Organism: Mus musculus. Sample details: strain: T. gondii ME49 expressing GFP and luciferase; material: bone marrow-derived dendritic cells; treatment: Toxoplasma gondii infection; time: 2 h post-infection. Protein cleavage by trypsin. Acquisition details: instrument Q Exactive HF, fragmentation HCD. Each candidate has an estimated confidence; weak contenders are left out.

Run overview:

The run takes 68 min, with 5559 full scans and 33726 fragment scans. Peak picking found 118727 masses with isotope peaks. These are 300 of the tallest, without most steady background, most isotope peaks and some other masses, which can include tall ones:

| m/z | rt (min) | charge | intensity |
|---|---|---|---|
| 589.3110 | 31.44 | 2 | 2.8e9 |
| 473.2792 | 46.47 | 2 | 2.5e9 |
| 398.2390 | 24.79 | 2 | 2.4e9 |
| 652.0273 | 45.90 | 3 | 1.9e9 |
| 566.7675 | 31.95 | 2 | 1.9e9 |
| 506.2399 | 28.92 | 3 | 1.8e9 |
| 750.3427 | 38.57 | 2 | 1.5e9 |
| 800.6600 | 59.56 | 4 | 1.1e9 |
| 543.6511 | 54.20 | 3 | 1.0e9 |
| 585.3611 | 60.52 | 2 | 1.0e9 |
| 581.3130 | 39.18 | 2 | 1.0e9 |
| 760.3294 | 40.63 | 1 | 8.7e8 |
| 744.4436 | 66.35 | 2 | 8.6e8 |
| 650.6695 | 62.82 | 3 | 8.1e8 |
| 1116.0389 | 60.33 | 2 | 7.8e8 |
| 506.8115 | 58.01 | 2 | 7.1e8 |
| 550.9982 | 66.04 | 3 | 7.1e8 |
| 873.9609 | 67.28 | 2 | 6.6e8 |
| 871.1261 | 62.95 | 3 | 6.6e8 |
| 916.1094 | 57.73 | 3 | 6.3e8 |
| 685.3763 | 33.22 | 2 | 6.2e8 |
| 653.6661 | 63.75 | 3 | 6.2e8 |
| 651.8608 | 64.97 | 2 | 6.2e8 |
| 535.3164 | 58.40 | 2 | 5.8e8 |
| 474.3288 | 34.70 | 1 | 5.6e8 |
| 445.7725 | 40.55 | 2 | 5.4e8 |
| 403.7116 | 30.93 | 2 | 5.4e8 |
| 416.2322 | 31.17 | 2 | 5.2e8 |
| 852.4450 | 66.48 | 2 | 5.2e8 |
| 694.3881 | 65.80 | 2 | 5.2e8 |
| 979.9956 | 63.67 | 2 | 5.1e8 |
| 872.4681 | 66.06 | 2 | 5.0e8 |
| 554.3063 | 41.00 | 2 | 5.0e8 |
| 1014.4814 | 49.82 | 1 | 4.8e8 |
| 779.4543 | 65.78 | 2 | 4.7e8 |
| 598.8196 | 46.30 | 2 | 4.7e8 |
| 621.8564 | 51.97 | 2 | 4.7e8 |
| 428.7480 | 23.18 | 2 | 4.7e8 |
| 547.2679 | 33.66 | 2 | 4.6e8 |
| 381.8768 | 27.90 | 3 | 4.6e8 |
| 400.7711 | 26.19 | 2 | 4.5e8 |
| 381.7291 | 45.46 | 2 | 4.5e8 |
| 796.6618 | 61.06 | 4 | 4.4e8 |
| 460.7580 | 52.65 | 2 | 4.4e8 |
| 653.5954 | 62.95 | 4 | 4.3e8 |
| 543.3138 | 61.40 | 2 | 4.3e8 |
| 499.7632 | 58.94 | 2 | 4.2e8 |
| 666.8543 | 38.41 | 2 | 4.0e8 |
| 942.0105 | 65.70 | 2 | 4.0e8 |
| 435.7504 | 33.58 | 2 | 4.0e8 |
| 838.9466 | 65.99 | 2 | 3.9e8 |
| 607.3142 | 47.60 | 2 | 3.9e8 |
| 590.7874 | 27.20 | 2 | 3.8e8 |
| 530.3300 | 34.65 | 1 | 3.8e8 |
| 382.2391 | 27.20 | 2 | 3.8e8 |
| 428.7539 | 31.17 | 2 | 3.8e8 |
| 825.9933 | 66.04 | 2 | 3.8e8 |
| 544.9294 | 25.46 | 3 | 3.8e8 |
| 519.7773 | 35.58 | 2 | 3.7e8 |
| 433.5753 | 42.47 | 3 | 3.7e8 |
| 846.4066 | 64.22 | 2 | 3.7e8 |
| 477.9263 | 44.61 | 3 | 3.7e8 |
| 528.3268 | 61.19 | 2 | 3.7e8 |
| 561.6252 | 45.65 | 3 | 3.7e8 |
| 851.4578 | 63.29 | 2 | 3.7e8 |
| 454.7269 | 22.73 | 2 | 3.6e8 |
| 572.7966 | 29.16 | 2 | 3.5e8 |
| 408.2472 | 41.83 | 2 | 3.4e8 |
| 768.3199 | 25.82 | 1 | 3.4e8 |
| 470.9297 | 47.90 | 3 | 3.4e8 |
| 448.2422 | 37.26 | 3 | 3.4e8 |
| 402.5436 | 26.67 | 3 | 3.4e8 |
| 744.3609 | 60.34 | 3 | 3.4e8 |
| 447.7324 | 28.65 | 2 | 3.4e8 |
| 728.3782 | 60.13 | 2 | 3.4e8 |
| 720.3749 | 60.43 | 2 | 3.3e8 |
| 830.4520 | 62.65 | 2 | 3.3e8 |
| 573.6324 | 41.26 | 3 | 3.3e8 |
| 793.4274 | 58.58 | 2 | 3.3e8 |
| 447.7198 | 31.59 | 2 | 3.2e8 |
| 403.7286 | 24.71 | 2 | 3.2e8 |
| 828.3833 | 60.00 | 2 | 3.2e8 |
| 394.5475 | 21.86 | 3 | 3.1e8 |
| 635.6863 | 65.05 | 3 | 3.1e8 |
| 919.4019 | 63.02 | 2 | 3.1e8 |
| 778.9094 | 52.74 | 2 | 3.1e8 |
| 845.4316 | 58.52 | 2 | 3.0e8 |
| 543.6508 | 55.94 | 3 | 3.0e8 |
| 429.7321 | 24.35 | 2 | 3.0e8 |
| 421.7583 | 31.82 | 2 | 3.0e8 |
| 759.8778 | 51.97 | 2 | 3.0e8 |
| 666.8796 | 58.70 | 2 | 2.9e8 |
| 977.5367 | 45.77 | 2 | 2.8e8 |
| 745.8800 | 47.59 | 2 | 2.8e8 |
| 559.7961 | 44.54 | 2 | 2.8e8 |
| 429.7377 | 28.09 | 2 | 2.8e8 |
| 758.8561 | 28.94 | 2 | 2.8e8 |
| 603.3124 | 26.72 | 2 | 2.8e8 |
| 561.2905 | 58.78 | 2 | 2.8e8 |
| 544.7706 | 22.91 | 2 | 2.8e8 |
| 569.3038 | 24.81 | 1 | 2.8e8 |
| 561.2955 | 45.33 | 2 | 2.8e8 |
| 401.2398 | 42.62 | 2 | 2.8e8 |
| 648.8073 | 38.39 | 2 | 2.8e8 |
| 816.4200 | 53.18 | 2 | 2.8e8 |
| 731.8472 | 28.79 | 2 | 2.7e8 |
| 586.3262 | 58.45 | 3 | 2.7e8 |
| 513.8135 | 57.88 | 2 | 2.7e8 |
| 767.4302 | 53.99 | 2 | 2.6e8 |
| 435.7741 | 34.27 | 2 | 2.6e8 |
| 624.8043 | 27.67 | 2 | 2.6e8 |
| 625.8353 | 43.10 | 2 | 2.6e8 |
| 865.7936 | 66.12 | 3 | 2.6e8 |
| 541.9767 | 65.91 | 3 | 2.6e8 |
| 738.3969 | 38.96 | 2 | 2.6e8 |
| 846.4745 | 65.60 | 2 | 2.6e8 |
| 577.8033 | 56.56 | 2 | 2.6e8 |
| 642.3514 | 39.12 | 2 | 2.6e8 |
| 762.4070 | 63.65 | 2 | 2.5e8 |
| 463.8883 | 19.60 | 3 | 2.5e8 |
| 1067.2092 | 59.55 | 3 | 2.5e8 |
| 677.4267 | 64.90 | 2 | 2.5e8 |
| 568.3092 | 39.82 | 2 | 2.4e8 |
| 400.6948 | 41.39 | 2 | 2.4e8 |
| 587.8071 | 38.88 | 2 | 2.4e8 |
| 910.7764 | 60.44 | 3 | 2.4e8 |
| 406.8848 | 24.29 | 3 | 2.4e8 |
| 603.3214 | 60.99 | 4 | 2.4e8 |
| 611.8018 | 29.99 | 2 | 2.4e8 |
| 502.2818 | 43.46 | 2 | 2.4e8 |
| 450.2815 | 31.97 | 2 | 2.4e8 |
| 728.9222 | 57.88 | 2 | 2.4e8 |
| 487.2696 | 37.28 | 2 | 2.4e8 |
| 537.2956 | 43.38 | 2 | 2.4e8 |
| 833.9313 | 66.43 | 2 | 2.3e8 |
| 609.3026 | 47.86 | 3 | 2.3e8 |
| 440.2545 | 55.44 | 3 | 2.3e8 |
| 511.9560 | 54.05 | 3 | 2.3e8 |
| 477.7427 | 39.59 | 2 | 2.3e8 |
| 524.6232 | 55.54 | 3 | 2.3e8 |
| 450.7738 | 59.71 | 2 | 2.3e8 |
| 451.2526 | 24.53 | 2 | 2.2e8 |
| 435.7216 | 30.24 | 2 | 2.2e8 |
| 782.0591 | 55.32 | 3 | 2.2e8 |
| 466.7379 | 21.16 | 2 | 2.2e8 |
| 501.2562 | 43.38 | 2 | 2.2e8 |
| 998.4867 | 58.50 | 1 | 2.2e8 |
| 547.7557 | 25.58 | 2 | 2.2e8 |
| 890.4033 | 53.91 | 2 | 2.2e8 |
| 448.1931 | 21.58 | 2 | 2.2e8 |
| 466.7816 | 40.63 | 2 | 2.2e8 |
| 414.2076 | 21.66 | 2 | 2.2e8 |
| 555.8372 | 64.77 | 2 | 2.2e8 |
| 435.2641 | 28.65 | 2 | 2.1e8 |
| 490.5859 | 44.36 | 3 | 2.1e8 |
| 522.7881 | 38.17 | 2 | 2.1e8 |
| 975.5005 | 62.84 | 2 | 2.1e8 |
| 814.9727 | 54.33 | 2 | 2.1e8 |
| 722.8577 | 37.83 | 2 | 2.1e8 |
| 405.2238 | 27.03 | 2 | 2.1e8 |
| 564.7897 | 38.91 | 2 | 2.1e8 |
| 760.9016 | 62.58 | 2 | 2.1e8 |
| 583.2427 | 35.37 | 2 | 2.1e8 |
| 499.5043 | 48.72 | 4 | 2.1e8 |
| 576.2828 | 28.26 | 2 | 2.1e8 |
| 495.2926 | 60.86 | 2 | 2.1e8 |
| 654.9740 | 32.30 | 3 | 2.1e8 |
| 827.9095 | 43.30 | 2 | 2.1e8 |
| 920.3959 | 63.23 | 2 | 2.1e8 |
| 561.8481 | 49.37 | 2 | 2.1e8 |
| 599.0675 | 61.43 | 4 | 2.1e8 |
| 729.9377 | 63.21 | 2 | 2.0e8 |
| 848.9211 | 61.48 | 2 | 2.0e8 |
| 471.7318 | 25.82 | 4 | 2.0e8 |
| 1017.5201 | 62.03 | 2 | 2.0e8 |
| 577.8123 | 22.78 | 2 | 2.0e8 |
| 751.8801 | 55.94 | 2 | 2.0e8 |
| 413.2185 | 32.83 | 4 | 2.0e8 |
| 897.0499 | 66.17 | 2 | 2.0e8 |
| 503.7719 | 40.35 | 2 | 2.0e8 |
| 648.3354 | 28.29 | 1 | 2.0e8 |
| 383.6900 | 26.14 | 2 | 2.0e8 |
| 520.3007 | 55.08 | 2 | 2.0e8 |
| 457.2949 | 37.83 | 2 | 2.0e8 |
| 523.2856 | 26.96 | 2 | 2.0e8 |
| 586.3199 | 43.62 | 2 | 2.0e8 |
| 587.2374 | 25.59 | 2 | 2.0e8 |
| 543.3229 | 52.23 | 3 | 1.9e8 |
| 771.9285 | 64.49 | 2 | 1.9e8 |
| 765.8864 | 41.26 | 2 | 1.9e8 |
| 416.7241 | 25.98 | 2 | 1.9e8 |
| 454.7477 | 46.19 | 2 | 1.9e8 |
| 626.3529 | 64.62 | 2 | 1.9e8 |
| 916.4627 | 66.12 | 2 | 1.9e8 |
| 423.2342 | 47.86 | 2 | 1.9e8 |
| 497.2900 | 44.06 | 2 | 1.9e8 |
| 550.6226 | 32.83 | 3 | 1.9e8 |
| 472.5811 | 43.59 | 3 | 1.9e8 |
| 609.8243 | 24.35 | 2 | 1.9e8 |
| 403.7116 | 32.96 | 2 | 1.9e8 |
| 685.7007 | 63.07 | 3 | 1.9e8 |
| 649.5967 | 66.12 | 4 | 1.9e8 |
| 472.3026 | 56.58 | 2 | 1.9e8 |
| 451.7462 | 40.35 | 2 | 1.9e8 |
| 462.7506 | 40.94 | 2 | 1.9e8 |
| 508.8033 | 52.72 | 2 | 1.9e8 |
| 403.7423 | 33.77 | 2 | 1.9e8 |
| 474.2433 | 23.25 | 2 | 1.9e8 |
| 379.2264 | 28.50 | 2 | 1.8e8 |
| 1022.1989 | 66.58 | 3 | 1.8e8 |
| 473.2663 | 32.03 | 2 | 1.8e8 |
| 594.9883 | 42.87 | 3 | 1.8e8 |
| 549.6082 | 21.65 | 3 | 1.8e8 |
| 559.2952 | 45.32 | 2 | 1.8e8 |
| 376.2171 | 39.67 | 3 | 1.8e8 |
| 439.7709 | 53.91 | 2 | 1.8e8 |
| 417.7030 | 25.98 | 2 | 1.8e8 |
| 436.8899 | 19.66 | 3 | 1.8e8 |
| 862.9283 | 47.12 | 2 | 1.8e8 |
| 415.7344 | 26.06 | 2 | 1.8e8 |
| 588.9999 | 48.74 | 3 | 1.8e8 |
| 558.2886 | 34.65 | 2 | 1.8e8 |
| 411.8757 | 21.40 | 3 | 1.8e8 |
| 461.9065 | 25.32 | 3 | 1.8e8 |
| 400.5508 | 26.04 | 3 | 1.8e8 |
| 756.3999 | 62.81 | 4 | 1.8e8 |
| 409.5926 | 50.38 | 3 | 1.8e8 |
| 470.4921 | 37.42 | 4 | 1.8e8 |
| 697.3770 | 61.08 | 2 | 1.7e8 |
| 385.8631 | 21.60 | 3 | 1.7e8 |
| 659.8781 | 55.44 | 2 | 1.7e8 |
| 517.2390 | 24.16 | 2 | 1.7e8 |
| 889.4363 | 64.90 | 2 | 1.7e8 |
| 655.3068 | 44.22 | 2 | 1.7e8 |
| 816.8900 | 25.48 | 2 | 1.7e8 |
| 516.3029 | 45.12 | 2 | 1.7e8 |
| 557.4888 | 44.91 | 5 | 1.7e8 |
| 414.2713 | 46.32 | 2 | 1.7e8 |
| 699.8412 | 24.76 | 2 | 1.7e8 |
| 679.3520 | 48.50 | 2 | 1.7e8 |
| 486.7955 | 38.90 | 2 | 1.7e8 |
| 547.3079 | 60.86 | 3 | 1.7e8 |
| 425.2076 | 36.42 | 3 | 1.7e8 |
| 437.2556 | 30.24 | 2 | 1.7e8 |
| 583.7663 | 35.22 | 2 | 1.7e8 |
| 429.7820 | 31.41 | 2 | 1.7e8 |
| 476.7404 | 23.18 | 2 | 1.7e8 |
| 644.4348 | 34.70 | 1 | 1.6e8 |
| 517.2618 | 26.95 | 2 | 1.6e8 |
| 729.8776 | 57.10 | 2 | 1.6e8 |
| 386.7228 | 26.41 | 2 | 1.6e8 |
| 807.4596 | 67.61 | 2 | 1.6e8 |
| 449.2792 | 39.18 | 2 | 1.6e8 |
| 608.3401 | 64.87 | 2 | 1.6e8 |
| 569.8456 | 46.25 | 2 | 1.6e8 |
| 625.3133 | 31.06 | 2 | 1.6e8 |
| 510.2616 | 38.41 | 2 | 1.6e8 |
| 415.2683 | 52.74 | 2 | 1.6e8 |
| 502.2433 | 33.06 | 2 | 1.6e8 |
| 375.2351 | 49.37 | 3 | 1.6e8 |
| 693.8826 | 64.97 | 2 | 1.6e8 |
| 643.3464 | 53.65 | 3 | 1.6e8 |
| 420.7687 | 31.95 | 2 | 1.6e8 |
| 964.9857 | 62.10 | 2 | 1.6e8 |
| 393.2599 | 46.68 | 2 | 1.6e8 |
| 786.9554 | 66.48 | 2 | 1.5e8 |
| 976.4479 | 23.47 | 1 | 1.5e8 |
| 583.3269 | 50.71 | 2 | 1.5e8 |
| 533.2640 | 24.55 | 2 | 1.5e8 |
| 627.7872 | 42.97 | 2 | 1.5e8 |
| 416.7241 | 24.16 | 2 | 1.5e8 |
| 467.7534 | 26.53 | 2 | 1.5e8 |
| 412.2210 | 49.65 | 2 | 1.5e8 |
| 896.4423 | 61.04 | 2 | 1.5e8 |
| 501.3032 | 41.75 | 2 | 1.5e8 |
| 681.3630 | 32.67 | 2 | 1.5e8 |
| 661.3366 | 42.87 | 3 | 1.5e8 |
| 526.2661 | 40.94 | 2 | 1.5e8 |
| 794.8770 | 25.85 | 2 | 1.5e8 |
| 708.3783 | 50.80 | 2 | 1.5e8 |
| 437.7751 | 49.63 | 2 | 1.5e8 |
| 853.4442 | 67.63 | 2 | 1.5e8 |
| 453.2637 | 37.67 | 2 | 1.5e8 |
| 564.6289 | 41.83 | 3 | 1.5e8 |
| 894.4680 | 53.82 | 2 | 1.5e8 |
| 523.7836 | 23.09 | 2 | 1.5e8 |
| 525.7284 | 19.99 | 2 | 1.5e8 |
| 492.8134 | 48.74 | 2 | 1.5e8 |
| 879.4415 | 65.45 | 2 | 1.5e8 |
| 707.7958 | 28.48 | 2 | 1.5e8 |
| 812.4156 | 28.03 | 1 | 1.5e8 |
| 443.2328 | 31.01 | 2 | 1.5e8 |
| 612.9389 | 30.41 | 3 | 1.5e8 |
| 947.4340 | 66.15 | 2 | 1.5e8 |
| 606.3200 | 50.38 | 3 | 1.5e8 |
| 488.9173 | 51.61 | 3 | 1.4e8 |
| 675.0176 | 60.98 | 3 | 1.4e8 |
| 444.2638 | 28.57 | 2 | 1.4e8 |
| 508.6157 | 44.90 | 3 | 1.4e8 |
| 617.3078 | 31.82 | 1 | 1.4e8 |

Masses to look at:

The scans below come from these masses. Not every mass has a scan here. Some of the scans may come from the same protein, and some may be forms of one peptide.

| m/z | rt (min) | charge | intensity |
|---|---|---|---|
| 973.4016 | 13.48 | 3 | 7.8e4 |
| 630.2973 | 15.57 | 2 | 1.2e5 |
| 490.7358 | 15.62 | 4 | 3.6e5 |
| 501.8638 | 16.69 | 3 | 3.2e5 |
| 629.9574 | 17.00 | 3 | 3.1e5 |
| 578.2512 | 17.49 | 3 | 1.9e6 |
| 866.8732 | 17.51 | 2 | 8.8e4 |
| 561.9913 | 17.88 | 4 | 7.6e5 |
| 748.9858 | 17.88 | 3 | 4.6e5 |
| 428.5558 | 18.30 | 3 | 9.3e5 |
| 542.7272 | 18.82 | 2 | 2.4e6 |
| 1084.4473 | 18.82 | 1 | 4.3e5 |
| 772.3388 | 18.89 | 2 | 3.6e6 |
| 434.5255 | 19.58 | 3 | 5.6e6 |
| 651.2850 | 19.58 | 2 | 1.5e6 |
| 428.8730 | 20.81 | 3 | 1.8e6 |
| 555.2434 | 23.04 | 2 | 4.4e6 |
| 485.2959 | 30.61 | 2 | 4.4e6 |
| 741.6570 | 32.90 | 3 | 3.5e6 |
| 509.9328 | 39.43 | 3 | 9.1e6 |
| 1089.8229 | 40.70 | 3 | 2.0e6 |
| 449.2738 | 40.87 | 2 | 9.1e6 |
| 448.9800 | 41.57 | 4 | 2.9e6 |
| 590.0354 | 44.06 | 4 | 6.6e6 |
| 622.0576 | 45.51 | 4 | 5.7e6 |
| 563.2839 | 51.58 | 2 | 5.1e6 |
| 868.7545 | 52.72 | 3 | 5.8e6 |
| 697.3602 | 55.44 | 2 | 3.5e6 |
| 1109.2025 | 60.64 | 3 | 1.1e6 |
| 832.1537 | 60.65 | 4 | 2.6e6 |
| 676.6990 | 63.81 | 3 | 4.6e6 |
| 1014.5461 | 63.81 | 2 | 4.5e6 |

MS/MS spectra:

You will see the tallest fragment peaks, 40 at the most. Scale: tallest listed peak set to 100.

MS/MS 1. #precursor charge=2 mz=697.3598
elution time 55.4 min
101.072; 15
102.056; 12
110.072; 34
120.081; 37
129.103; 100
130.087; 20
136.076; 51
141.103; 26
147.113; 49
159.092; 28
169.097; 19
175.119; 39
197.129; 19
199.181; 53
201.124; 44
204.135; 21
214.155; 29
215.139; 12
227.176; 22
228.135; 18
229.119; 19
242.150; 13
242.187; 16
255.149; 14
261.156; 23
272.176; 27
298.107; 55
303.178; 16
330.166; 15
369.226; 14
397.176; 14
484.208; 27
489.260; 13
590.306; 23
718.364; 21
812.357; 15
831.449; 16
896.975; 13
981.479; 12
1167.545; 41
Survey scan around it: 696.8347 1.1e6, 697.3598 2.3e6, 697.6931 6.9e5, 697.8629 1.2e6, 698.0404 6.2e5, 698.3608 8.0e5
Peak assignments: {"y1": 147.113, "y2": 261.156, "y6": 812.357, "b2": 242.150, "y1-H2O": 129.103, "y1-NH3": 130.087, "a1": 101.072, "a2": 214.155, "imm. Y": 136.076}
Hits:
- QILNIYDLC(cam)NK [fairly confident]

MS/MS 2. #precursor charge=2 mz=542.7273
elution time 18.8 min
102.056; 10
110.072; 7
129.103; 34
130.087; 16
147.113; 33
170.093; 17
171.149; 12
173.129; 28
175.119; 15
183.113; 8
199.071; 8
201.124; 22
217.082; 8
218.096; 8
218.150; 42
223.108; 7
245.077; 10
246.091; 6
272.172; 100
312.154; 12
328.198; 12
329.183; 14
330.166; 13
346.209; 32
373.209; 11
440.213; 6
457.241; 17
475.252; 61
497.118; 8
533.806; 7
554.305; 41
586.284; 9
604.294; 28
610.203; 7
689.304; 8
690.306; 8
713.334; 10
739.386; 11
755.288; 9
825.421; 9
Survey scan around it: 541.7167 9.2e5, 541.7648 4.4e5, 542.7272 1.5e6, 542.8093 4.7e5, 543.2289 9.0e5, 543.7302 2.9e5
Peak assignments: {"y1": 147.113, "y2": 218.150, "y3": 346.209, "y4": 475.252, "y5": 604.294, "y6": 755.288, "b2": 201.124, "b3": 330.166, "b5": 610.203, "y1-H2O": 129.103, "y1-NH3": 130.087, "y3-H2O": 328.198, "y3-NH3": 329.183, "y4-H2O": 457.241, "y5-H2O": 586.284, "b2-H2O": 183.113, "b3-H2O": 312.154, "a2": 173.129, "int. SE-H2O": 199.071, "int. SE": 217.082, "int. SEC(triox)E": 497.118, "imm. E": 102.056}
Hits:
- LSEC(triox)EEQAK [fairly confident]

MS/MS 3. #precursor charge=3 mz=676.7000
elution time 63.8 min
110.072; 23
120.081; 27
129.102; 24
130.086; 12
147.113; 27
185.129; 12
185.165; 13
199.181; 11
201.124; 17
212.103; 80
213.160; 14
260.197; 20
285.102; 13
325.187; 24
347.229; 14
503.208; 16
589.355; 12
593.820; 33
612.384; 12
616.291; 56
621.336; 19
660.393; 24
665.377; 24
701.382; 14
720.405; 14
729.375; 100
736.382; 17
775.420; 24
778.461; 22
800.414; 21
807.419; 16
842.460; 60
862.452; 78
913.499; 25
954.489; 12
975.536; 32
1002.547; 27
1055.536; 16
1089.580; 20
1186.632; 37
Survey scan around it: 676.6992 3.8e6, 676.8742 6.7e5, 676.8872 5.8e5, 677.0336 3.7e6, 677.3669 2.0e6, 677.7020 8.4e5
Peak assignments: {"y1": 147.113, "y2": 260.197, "y5": 589.355, "y6": 660.393, "y7": 775.420, "y8": 862.452, "y9": 975.536, "y10": 1089.580, "y11": 1186.632, "y11++": 593.820, "b2": 285.102, "b4": 503.208, "b5": 616.291, "b6": 729.375, "b7": 842.460, "y1-H2O": 129.102, "y1-NH3": 130.086, "b6-CH4SO": 665.377, "b7-CH4SO": 778.461, "a6": 701.382, "int. AL": 185.129, "int. IS": 201.124, "int. PN": 212.103, "int. LPN": 325.187, "imm. H": 110.072, "imm. F": 120.081}
Hits:
- HM(ox)FALLLPNISDASIELK [confident]

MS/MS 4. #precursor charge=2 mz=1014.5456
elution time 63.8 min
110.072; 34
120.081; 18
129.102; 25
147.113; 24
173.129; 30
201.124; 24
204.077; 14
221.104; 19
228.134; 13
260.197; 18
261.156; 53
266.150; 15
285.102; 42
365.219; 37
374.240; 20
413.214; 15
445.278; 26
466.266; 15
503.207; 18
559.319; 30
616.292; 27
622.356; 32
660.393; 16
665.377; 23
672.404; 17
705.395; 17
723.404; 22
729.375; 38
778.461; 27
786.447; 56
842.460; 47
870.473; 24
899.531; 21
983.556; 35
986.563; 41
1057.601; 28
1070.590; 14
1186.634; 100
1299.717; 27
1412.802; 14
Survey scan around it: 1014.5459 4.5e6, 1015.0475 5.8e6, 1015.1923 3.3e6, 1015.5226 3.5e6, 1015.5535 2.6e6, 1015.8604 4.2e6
The same neutral mass as scan 3, at another charge and at about the same time. The peaks in common include that scan's b4, b5, b6, b7, y1, y2, y6 and y11.
Peak assignments: {"y1": 147.113, "y2": 260.197, "y6": 660.393, "y11": 1186.634, "y12": 1299.717, "y13": 1412.802, "b2": 285.102, "b4": 503.207, "b5": 616.292, "b6": 729.375, "b7": 842.460, "y1-H2O": 129.102, "b2-CH4SO": 221.104, "b6-CH4SO": 665.377, "b7-CH4SO": 778.461, "imm. H": 110.072, "imm. F": 120.081}
Hits:
- HM(ox)FALLLPNISDASIELK [fairly confident]
Likely also present: TVPPAVTGVTFLSGGQSEEEASINLNAINK (3+, m/z 1015.19): b2 201.124, y2 261.156, y3 374.240, y4 445.278, b5 466.266, y5 559.319, y6 672.404, b8 723.404, y7 786.447, y8 899.531, y9 986.563, y10 1057.601, b11 1070.590

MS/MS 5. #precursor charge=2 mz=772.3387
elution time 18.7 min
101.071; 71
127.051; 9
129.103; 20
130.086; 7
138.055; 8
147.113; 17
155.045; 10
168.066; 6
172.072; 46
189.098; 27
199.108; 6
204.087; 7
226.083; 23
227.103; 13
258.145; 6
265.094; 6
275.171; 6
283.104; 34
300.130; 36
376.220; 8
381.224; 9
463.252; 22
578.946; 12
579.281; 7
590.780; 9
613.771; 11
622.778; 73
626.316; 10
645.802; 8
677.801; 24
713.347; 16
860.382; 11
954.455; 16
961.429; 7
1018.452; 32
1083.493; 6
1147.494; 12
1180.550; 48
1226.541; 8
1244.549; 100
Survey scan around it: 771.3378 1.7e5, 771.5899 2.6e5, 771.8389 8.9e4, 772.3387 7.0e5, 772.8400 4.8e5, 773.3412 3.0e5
Peak assignments: {"y1": 147.113, "y2": 275.171, "y3": 376.220, "y4": 463.252, "y5": 626.316, "y6": 713.347, "y7": 860.382, "y8": 961.429, "y9": 1018.452, "y10": 1147.494, "y11": 1244.549, "y11++": 622.778, "b2": 172.072, "b3": 300.130, "y1-H2O": 129.103, "y1-NH3": 130.086, "y2-NH3": 258.145, "y9-CH4SO": 954.455, "y10-CH4SO": 1083.493, "y11-CH4SO": 1180.550, "y11-H2O": 1226.541, "y11-CH4SO++": 590.780, "y11-H2O++": 613.771, "y12-H2O++": 677.801, "b2-NH3": 155.045, "b3-NH3": 283.104, "int. PE-CO": 199.108, "int. PE": 227.103, "imm. Q": 101.071}
Hits:
- GNQPEGTM(ox)SYSTQK [confident]

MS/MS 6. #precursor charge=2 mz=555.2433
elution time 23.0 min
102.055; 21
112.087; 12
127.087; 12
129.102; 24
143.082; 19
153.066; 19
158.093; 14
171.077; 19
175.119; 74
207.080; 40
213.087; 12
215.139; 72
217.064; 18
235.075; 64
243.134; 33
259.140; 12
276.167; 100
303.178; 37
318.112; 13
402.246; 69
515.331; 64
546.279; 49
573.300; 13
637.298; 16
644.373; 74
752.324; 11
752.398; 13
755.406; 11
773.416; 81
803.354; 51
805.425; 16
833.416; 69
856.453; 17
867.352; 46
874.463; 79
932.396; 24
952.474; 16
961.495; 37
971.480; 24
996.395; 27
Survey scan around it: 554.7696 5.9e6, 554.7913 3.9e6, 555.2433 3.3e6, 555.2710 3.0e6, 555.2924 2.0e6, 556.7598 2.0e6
Peak assignments: {"y1": 175.119, "y5": 637.298, "y6": 752.324, "y7": 867.352, "y8": 996.395, "b2": 243.134, "y1-NH3": 158.093, "y5-CH4SO": 573.300, "y7-CH4SO": 803.354, "y8-CH4SO": 932.396, "a2": 215.139, "imm. E": 102.055, "imm. R-NH3": 112.087}
Hits:
- IEDDSDM(ox)IR [confident]
Likely also present: M(ox)STEEIVQR (2+, m/z 554.77): b2 235.075, y2 303.178, y3 402.246, y4 515.331, y5 644.373, y6 773.416, y7 874.463, y8 961.495

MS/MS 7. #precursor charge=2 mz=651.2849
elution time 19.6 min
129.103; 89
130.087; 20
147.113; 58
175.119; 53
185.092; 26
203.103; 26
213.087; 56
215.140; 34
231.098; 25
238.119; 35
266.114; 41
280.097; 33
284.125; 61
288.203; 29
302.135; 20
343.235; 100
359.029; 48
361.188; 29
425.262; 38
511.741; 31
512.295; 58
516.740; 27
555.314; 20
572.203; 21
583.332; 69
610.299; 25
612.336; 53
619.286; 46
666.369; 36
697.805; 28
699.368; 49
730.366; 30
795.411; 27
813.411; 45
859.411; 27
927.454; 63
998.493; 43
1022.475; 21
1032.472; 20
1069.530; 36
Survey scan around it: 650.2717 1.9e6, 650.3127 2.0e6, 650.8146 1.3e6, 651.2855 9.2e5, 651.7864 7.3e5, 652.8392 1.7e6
Peak assignments: {"y1": 175.119, "y2": 288.203, "y3": 425.262, "y4": 512.295, "y5": 583.332, "y6": 730.366, "y7": 859.411, "y8": 1022.475, "y8++": 511.741, "b2": 280.097, "b4": 572.203, "y6-CH4SO": 666.369, "y7-CH4SO": 795.411, "precursor-CH4SO++": 619.286}
Hits:
- KC(triox)YEM(ox)ASHLR [fairly confident]

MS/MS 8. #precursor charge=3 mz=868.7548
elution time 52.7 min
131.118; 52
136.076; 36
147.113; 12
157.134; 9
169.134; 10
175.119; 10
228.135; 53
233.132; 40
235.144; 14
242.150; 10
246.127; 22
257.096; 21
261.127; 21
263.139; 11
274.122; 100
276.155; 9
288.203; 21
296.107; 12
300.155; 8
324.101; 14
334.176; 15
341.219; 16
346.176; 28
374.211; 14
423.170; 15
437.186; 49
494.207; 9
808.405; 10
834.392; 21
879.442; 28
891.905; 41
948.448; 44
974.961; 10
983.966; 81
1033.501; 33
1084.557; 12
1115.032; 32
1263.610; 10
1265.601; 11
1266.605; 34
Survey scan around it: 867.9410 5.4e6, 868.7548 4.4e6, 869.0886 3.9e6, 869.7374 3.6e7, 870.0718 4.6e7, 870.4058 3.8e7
Peak assignments: nothing assigned
Hits: no confident match

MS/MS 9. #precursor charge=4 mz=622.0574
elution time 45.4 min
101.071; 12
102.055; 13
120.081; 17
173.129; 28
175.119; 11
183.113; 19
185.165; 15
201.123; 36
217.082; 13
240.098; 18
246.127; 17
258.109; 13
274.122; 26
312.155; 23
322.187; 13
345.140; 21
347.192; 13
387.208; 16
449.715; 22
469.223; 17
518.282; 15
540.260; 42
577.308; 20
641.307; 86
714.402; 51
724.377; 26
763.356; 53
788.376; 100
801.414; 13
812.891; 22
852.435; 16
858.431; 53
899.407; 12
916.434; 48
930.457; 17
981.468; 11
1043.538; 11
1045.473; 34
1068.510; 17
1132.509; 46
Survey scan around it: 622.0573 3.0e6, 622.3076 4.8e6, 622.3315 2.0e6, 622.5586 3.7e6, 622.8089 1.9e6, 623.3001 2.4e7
Peak assignments: {"y4": 518.282, "y6": 714.402, "b12++": 763.356, "b13++": 812.891, "imm. E": 102.055}
Hits:
- VWAHYEERPVEEVM(ox)PVLEEK [tentative]

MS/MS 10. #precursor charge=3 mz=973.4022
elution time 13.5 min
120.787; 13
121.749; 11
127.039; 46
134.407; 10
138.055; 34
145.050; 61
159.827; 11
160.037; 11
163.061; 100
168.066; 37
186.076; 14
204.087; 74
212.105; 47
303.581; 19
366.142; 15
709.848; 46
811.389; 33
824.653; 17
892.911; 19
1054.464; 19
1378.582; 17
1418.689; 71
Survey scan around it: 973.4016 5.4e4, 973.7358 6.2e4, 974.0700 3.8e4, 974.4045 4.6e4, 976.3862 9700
Peak assignments: nothing assigned
Hits: none found

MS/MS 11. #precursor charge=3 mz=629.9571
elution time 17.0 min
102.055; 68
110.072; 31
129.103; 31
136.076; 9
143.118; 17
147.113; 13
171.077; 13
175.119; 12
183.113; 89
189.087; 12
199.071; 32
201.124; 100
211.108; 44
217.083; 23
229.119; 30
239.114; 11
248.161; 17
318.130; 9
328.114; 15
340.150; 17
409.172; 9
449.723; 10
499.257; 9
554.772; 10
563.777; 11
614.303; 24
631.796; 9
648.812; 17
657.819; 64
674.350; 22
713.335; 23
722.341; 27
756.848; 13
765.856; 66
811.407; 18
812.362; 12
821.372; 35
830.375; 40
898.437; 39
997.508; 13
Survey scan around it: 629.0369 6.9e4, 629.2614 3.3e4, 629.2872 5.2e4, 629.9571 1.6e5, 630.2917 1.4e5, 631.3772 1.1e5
Peak assignments: {"y1": 147.113, "y2": 248.161, "y6": 674.350, "y7": 811.407, "y8": 898.437, "y8++": 449.723, "y9": 997.508, "y9++": 499.257, "y10++": 563.777, "y11++": 614.303, "y12++": 657.819, "y13++": 722.341, "y14++": 765.856, "y15++": 830.375, "b2": 229.119, "y1-H2O": 129.103, "y10-H2O++": 554.772, "y12-H2O++": 648.812, "y13-H2O++": 713.335, "y14-H2O++": 756.848, "y15-H2O++": 821.372, "b2-H2O": 211.108, "b3-H2O": 340.150, "a1": 102.055, "a2": 201.124, "int. ST-H2O": 171.077, "int. ST": 189.087, "int. ES-H2O": 199.071, "int. ES": 217.083, "int. TH": 239.114, "int. EST": 318.130, "imm. H": 110.072}
Hits:
- EVESESTEVSHSTTHTK [confident]

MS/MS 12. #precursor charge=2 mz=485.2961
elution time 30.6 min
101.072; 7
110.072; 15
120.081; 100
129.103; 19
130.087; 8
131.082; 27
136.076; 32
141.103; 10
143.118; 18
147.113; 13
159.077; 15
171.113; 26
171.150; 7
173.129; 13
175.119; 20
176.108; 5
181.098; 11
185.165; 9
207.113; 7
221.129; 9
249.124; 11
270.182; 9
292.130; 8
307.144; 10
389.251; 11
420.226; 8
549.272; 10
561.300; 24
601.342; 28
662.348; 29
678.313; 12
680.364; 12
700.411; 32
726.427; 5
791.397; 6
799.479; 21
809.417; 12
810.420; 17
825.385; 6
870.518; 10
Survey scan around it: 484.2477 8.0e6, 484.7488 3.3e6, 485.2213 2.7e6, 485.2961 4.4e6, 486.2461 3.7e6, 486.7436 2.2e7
Peak assignments: {"y1": 175.119, "y5": 601.342, "y6": 700.411, "y7": 799.479, "y8": 870.518, "b2": 171.113, "b3": 270.182, "a2": 143.118, "imm. Q": 101.072}
Hits:
- VAVVNQIAR [confident]
Likely also present: GSFEELC(cam)K (2+, m/z 485.22): y1 147.113, b3 292.130, y2 307.144, y3 420.226, y4 549.272, y5 678.313, y6 825.385

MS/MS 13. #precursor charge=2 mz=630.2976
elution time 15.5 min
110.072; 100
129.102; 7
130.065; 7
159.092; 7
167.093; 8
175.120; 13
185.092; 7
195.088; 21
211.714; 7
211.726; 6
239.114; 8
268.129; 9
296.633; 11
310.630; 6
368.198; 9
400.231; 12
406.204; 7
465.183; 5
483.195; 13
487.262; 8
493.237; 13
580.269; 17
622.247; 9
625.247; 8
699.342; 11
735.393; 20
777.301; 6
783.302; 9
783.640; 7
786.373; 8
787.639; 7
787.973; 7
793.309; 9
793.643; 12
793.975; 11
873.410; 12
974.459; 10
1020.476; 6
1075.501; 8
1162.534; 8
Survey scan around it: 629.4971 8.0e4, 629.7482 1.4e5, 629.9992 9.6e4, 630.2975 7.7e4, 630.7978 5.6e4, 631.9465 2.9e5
Peak assignments: {"y1": 175.120, "y4": 487.262, "y6": 699.342, "y7": 786.373, "y8": 873.410, "y9": 974.459, "y10": 1075.501, "y11": 1162.534, "b2": 185.092, "b3-H2O": 268.129}
Hits:
- PSTTSSPDQPSR [confident]

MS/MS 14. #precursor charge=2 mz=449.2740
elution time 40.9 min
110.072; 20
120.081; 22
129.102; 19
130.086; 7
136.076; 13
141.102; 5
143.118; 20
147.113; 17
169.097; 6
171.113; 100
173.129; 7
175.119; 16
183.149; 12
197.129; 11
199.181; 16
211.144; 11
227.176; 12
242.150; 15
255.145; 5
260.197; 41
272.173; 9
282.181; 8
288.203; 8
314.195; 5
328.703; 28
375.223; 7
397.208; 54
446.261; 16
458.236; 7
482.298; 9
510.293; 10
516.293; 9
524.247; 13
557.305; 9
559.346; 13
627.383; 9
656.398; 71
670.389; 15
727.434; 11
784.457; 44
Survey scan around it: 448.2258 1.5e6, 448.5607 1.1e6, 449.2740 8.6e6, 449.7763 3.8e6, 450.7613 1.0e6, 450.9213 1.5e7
Peak assignments: {"y1": 147.113, "y2": 260.197, "y3": 375.223, "y4": 446.261, "y5": 559.346, "y6": 656.398, "y6++": 328.703, "y7": 727.434, "y8": 784.457, "b2": 171.113, "b3": 242.150, "y1-H2O": 129.102, "y1-NH3": 130.086, "a2": 143.118, "int. AP-CO": 141.102, "int. AP": 169.097, "int. PL-CO": 183.149, "int. PL": 211.144, "int. APL": 282.181, "int. PLAD": 397.208, "int. PLADI": 510.293}
Hits:
- LGAPLADIK [confident]

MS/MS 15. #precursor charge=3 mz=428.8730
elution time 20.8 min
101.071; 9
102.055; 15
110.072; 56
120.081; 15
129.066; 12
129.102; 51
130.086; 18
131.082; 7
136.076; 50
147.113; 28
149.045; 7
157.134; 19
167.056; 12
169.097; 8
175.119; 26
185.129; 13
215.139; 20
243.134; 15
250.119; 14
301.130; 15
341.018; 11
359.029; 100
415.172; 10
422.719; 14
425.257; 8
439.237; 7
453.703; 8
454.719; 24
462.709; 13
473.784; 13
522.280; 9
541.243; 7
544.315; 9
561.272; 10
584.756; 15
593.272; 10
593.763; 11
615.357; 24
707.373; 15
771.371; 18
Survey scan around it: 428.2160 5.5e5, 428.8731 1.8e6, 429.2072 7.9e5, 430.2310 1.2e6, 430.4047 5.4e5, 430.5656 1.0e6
Peak assignments: {"y1": 147.113, "y6": 771.371, "y7++": 454.719, "y9++": 593.272, "y1-H2O": 129.102, "y1-NH3": 130.086, "y6-CH4SO": 707.373, "y7-CH4SO++": 422.719, "y9-CH4SO++": 561.272, "y9-NH3++": 584.756, "int. NYH": 415.172, "imm. Q": 101.071, "imm. H": 110.072, "imm. Y": 136.076}
Hits:
- VNYHYM(ox)SQVK [fairly confident]

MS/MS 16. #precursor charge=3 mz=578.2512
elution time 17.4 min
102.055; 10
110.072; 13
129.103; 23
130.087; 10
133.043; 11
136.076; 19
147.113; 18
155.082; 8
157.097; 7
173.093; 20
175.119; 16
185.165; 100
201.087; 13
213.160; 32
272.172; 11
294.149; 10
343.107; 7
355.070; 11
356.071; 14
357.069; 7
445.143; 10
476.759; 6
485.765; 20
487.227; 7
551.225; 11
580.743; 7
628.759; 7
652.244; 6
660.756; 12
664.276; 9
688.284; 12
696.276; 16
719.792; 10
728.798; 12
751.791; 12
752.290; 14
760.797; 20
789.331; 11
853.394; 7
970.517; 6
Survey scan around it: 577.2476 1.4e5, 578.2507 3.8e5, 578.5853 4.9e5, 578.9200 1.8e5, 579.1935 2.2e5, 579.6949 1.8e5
Peak assignments: {"y1": 175.119, "y4": 551.225, "y5": 688.284, "y6": 789.331, "y9++": 580.743, "y10++": 660.756, "y11++": 696.276, "y12++": 760.797, "b2": 213.160, "y4-CH4SO": 487.227, "y7-CH4SO": 853.394, "y10-CH4SO++": 628.759, "y10-NH3++": 652.244, "y11-CH4SO++": 664.276, "y12-CH4SO++": 728.798, "y12-H2O++": 751.791, "y12-NH3++": 752.290, "a2": 185.165, "int. EA-CO": 173.093, "int. EA": 201.087, "imm. E": 102.055, "imm. H": 110.072, "imm. C(cam)": 133.043}
Hits:
- LVEAC(cam)NEQTHNM(ox)DR [confident]

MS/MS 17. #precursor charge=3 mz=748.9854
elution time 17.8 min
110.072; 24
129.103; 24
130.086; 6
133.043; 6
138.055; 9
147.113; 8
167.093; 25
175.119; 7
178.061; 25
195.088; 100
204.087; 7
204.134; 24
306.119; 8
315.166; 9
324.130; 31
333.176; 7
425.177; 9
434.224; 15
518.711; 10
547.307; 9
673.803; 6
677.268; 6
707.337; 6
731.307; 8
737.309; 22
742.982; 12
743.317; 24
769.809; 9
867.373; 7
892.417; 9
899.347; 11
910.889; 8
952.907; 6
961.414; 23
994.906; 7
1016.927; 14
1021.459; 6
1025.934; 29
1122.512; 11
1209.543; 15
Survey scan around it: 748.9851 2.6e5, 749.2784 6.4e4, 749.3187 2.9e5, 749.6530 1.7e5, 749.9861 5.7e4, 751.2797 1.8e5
Peak assignments: {"y1": 147.113, "y2": 204.134, "y3": 333.176, "y3++": 167.093, "y4": 434.224, "y5": 547.307, "y6": 707.337, "y8": 892.417, "y9": 1021.459, "y10": 1122.512, "y11": 1209.543, "y12++": 673.803, "y16++": 867.373, "y17++": 910.889, "y18++": 961.414, "y19++": 1025.934, "b2": 195.088, "b3": 324.130, "b4": 425.177, "b9": 899.347, "b10++": 518.711, "b13++": 677.268, "b15++": 769.809, "y1-H2O": 129.103, "y1-NH3": 130.086, "y3-H2O": 315.166, "y18-NH3++": 952.907, "y19-H2O++": 1016.927, "b3-H2O": 306.119, "b4-H2O++": 204.087, "precursor-H2O+++": 742.982, "precursor-NH3+++": 743.317, "imm. H": 110.072, "imm. C(cam)": 133.043}
Hits:
- GHETSGNTDHSTENAC(cam)LTEGK [confident]

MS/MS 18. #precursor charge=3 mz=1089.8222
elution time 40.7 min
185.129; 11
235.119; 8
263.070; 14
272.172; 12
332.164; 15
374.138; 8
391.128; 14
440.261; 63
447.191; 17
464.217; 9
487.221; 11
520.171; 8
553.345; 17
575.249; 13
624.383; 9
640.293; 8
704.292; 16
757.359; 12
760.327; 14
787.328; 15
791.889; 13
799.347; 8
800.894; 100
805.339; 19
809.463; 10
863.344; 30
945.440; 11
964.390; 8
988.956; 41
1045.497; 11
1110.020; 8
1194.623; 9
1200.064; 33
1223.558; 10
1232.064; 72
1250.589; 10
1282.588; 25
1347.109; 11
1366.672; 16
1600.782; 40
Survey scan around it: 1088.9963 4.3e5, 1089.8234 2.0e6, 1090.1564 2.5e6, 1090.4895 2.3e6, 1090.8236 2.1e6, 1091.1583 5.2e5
Peak assignments: {"y2": 272.172, "y4": 440.261, "y5": 553.345, "y6": 624.383, "y8": 809.463, "y11": 1194.623, "y13": 1366.672, "y15": 1600.782, "y15++": 800.894, "y18++": 945.440, "y19++": 988.956, "y20++": 1045.497, "y21++": 1110.020, "y23++": 1232.064, "y24++": 1282.588, "y25++": 1347.109, "b2": 185.129, "b3": 332.164, "b4": 447.191, "b5": 575.249, "b6": 704.292, "b7": 805.339, "y15-H2O++": 791.889, "y23-CH4SO++": 1200.064, "y23-NH3++": 1223.558, "y24-CH4SO++": 1250.589, "b6-CH4SO": 640.293, "b7-H2O": 787.328, "int. PH": 235.119, "int. M(ox)D": 263.070, "int. PM(ox)E": 374.138, "int. M(ox)DQ": 391.128, "int. PM(ox)EI": 487.221, "int. M(ox)DQE": 520.171}
Hits:
- LAM(ox)DQETPM(ox)EISSSDPHGDQQENAALPAPR [confident]

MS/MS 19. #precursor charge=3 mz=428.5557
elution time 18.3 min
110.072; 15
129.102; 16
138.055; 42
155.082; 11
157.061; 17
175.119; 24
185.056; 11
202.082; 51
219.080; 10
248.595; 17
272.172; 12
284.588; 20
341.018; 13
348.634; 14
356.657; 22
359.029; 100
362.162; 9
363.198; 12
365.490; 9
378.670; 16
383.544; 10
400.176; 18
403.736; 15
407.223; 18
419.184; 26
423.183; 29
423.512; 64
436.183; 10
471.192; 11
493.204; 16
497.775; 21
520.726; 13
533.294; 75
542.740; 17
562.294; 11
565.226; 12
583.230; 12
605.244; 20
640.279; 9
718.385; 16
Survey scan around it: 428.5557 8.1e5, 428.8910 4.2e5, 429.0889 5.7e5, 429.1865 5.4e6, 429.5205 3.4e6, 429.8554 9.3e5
Peak assignments: {"y1": 175.119, "y7++": 403.736, "y9++": 497.775, "y10++": 533.294, "b2": 219.080, "b2-CH4SO": 155.082, "precursor-CH4SO+++": 407.223}
Hits:
- AM(ox)ASTPPRPPSR [fairly confident]

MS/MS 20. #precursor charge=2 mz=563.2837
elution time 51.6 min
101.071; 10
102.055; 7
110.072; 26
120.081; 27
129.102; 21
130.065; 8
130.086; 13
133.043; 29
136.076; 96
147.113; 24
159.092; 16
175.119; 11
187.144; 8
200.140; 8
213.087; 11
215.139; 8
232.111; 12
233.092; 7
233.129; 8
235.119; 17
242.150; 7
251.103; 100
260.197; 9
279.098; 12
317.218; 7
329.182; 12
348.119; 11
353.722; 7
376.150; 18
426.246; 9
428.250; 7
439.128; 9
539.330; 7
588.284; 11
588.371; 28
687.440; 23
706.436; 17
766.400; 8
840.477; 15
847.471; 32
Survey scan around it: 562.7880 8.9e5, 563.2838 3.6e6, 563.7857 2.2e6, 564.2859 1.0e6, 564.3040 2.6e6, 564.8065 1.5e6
Peak assignments: {"y1": 147.113, "y2": 260.197, "y5": 588.371, "y6": 687.440, "y7": 847.471, "b2": 279.098, "b3": 439.128, "y1-H2O": 129.102, "y1-NH3": 130.086, "a2": 251.103, "int. TNL": 329.182, "int. VTNL": 428.250, "imm. C(cam)": 133.043, "imm. Y": 136.076}
Hits:
- DYC(cam)VTNLIK [confident]

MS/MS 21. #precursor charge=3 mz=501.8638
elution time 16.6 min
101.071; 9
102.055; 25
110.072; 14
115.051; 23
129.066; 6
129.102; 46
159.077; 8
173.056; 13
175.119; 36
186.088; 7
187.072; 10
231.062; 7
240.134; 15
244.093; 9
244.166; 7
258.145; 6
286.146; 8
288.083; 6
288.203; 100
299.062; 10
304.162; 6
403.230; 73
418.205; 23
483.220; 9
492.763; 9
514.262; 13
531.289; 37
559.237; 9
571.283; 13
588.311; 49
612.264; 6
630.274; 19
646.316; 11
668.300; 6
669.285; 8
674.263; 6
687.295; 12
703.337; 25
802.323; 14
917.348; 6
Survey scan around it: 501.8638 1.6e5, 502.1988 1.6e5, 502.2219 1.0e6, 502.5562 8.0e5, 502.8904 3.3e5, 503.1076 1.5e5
Peak assignments: {"y1": 175.119, "y2": 304.162, "y3": 418.205, "y4": 531.289, "y5": 646.316, "y4-NH3": 514.262, "imm. E": 102.055, "imm. H": 110.072}
Hits:
- C(cam)GHGEDSDDLNER [fairly confident]
Likely also present: GGEKEEGDDGQDLR (3+, m/z 502.22): b2 115.051, b3 244.093, y2 288.203, y3 403.230, y5 588.311, b6 630.274, b7 687.295, y6 703.337, b8 802.323, b9 917.348

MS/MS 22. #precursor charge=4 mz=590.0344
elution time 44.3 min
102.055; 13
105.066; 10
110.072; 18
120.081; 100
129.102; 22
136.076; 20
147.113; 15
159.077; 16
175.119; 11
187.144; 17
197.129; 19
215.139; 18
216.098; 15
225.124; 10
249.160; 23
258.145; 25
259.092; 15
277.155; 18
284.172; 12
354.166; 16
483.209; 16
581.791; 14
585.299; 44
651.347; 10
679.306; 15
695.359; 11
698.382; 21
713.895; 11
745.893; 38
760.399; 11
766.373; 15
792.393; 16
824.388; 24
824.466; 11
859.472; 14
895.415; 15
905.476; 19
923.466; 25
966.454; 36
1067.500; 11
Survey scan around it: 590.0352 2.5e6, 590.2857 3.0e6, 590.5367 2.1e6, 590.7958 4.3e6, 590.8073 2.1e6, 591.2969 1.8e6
Peak assignments: {"y1": 147.113, "y2": 284.172, "y8": 824.466, "y14++": 745.893, "b2": 216.098, "y1-H2O": 129.102, "y14-CH4SO++": 713.895, "imm. E": 102.055, "imm. H": 110.072, "imm. F": 120.081}
Hits:
- SQSSNDTFPTAM(ox)HIAAAVEVHK [tentative]

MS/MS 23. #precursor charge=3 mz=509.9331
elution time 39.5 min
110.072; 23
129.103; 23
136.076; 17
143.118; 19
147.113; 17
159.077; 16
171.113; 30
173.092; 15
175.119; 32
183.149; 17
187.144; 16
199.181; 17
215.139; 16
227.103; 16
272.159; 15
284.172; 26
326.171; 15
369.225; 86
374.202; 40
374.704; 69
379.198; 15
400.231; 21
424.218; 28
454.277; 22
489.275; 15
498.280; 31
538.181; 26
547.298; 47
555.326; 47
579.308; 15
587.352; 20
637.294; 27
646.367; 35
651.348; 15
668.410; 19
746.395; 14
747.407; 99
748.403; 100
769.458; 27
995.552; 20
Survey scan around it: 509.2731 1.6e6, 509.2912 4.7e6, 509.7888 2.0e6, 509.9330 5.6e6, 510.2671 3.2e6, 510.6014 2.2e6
Peak assignments: {"y1": 147.113, "y2": 284.172, "y4": 454.277, "y5": 555.326, "y6": 668.410, "y7": 769.458, "y9": 995.552, "y9++": 498.280, "y1-H2O": 129.103, "y9-H2O++": 489.275, "imm. H": 110.072}
Hits:
- AGGM(ox)LSPETLTGIHK [confident]
Likely also present: SAITVFPQR (2+, m/z 509.79): b2 159.077, y1 175.119, b3 272.159, y3 400.231, y4 547.298, y5 646.367

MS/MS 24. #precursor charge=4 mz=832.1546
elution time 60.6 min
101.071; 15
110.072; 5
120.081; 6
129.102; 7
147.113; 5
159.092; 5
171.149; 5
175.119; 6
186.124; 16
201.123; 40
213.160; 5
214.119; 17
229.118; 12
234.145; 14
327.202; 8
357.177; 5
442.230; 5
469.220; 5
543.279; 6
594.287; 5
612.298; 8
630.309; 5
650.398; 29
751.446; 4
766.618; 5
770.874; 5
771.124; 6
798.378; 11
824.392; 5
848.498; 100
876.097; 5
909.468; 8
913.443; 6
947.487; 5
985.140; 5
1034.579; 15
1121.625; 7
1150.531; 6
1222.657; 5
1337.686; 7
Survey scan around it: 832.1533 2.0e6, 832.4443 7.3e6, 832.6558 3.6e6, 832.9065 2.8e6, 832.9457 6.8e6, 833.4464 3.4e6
Peak assignments: {"y1": 147.113, "y2": 234.145, "y8": 909.468, "y15++": 824.392, "y23+++": 876.097, "b2": 229.118, "b3": 357.177, "y1-H2O": 129.102, "b20-H2O++": 1150.531, "a2": 201.123, "imm. Q": 101.071, "imm. H": 110.072, "imm. F": 120.081}
Hits:
- DIQNTQC(cam)LLNVEHLSASC(cam)PHVTLQFADSK [fairly confident]
Likely also present: NVLDTSWPTPPPALR (2+, m/z 832.44): y1 175.119, b2 214.119, b3 327.202, b4 442.230, b5 543.279, b6 630.309, y6 650.398, y7 751.446, y8 848.498, b8 913.443, y9 1034.579, y11 1222.657, y12 1337.686

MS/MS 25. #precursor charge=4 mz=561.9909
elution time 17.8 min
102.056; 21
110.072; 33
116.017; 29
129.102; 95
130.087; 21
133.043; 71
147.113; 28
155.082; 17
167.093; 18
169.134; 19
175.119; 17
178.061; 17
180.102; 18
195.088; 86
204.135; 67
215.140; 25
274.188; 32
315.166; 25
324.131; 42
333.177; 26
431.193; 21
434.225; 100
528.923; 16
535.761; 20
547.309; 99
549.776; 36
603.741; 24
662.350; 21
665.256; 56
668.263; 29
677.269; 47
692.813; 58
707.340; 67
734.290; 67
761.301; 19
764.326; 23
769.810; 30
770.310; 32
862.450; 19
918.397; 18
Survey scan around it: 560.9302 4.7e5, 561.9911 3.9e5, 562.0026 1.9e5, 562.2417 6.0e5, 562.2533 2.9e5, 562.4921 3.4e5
Same neutral mass as scan 17, at another charge and at about the same time. Shared peaks include scan 17's b15++, y1, y2, y3, y3++, y4, y5 and y6.
Peak assignments: {"y1": 147.113, "y2": 204.135, "y3": 333.177, "y3++": 167.093, "y4": 434.225, "y5": 547.309, "y6": 707.340, "b2": 195.088, "b3": 324.131, "b13++": 677.269, "b14++": 734.290, "b15++": 769.810, "y1-H2O": 129.102, "y1-NH3": 130.087, "y3-H2O": 315.166, "b12-H2O++": 603.741, "b13-H2O++": 668.263, "b15-NH3++": 761.301, "int. LT": 215.140, "imm. E": 102.056, "imm. H": 110.072, "imm. C(cam)": 133.043, "b15++ iso1": 770.310}
Hits:
- GHETSGNTDHSTENAC(cam)LTEGK [confident]

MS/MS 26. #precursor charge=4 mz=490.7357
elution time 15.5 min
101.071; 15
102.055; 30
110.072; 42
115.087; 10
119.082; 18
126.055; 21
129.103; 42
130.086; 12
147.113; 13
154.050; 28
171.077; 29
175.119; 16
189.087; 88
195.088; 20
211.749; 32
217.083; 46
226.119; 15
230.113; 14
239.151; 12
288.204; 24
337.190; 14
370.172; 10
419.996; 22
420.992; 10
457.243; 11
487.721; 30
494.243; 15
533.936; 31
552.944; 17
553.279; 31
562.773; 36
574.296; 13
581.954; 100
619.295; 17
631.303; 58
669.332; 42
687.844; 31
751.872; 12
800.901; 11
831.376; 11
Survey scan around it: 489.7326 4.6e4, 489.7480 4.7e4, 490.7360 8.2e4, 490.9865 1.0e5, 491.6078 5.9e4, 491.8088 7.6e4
Peak assignments: {"y1": 175.119, "y6": 574.296, "y8": 831.376, "y9++": 494.243, "y10++": 562.773, "y11++": 631.303, "y12++": 687.844, "y13++": 751.872, "y14+++": 533.936, "y15+++": 552.944, "y16+++": 581.954, "b2": 217.083, "a2": 189.087, "int. PQ": 226.119, "int. SGPQ": 370.172, "imm. Q": 101.071, "imm. E": 102.055, "imm. H": 110.072, "y15+++ iso1": 553.279}
Hits:
- SESGPQLHHRPC(cam)PASSGR [confident]

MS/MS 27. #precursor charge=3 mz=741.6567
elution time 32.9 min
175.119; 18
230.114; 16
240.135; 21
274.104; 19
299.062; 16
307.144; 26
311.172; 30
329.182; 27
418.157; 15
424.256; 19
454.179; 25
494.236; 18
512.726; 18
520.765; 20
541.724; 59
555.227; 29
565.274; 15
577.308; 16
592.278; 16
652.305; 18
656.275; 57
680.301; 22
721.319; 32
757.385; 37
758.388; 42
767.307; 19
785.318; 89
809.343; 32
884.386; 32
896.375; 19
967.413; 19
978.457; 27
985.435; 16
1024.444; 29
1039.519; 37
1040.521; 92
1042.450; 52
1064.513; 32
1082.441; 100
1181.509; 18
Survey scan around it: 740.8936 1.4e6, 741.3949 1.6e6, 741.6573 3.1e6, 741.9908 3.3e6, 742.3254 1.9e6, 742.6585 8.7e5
Peak assignments: {"y2": 307.144, "y3": 454.179, "y4": 555.227, "y5": 656.275, "y6": 785.318, "y7": 884.386, "y8": 985.435, "y9": 1042.450, "b5": 494.236, "b6": 565.274, "b7": 680.301, "b8": 809.343, "b9": 896.375, "b10": 967.413, "b11": 1082.441, "b11++": 541.724, "b12": 1181.509, "y5-CH4SO": 592.278, "y6-CH4SO": 721.319, "y6-H2O": 767.307, "y9-CH4SO": 978.457, "y9-H2O": 1024.444, "y9-H2O++": 512.726, "a7": 652.305, "int. SAD": 274.104}
Hits:
- GLGHEADESADVGTVETTM(ox)C(cam)K [confident]

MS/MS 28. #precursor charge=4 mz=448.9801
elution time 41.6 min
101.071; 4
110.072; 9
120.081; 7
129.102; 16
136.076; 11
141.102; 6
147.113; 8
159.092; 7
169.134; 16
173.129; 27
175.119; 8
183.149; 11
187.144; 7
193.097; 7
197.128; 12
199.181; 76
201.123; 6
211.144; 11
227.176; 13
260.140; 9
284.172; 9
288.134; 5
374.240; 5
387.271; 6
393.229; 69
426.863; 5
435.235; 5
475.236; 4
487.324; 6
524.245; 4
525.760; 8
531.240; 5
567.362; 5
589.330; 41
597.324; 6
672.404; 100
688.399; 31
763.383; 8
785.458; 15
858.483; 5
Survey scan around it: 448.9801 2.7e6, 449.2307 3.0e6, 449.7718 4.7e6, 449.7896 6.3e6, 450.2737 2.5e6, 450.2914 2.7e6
Peak assignments: {"y1": 147.113, "y2": 284.172, "y6": 763.383, "y7++": 475.236, "y8++": 525.760, "b6": 531.240, "y1-H2O": 129.102, "imm. H": 110.072, "imm. W": 159.092}
Hits:
- ATGVSDVITWNDIHHK [fairly confident]

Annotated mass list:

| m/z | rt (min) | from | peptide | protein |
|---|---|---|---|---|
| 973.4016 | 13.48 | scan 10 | unassigned | - |
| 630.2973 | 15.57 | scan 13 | PSTTSSPDQPSR | Mtmr3 |
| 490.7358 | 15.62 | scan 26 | SESGPQLHHRPC(cam)PASSGR | Mtmr3 |
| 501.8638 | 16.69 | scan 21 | C(cam)GHGEDSDDLNER | Mtmr3 |
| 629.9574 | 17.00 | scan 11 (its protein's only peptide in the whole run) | EVESESTEVSHSTTHTK | Adgre4 (rests on one peptide) |
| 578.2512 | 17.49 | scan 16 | LVEAC(cam)NEQTHNM(ox)DR | Mtmr9 |
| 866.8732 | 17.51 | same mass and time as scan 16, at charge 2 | LVEAC(cam)NEQTHNM(ox)DR | Mtmr9 |
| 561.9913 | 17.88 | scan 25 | GHETSGNTDHSTENAC(cam)LTEGK | Tecpr1 |
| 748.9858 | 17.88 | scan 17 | GHETSGNTDHSTENAC(cam)LTEGK | Tecpr1 |
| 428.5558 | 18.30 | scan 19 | AM(ox)ASTPPRPPSR | Birc6 |
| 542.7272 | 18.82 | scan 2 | LSEC(triox)EEQAK | Snd1 |
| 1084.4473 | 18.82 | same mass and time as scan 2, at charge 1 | LSEC(triox)EEQAK | Snd1 |
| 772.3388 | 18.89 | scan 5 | GNQPEGTM(ox)SYSTQK | Dtx3l |
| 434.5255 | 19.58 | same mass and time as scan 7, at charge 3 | KC(triox)YEM(ox)ASHLR | Pfn1 |
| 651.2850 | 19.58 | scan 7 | KC(triox)YEM(ox)ASHLR | Pfn1 |
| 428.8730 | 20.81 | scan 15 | VNYHYM(ox)SQVK | Birc6 |
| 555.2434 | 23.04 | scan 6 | IEDDSDM(ox)IR | Stxbp3 |
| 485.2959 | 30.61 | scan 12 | VAVVNQIAR | Sptbn1 |
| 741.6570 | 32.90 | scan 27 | GLGHEADESADVGTVETTM(ox)C(cam)K | Ifi47 |
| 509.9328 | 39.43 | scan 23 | AGGM(ox)LSPETLTGIHK | Ifi47 |
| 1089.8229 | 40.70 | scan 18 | LAM(ox)DQETPM(ox)EISSSDPHGDQQENAALPAPR | Dtx3l |
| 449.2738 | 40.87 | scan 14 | LGAPLADIK | Ifi47 |
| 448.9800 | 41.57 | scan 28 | ATGVSDVITWNDIHHK | Dtx3l |
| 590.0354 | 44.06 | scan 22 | SQSSNDTFPTAM(ox)HIAAAVEVHK (uncertain) | Fh, if the peptide is right |
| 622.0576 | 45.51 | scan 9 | VWAHYEERPVEEVM(ox)PVLEEK (uncertain) | Snd1, if the peptide is right |
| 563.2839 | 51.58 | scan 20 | DYC(cam)VTNLIK | Ifi47 |
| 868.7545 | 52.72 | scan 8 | unassigned | - |
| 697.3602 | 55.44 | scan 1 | QILNIYDLC(cam)NK | Vps11 |
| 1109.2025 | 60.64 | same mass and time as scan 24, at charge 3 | DIQNTQC(cam)LLNVEHLSASC(cam)PHVTLQFADSK | Snd1 |
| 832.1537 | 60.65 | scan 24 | DIQNTQC(cam)LLNVEHLSASC(cam)PHVTLQFADSK | Snd1 |
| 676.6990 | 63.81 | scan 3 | HM(ox)FALLLPNISDASIELK | Ifi47 |
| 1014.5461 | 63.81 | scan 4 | HM(ox)FALLLPNISDASIELK | Ifi47 |

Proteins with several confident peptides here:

- Scans 2 and 24: 2 peptides of Staphylococcal nuclease domain-containing protein 1 (Snd1, Q78PY7). These scans cover residues 149-157 and 820-848 of its 910 residues. Scan 9 may belong here too.
- Scans 3, 4, 14, 20, 23 and 27: 5 peptides of GTP-binding protein (Ifi47, Q61635). These scans cover residues 35-49, 96-116, 216-224, 262-279 and 339-347 of its 420 residues.
- Scans 5, 18 and 28: 3 peptides of E3 ubiquitin-protein ligase DTX3L (Dtx3l, Q3UIR3). These scans cover residues 524-553, 616-629 and 702-717 of its 748 residues.
- Scans 13, 21 and 26: 3 peptides of Phosphatidylinositol-3,5-bisphosphate 3-phosphatase MTMR3 (Mtmr3, Q8K296). These scans cover residues 460-472, 854-871 and 999-1010 of its 1196 residues.
- Scans 15 and 19: 2 peptides of Dual E2 ubiquitin-conjugating enzyme/E3 ubiquitin-protein ligase BIRC6 (Birc6, O88738). These scans cover residues 3950-3961 and 4580-4589 of its 4882 residues.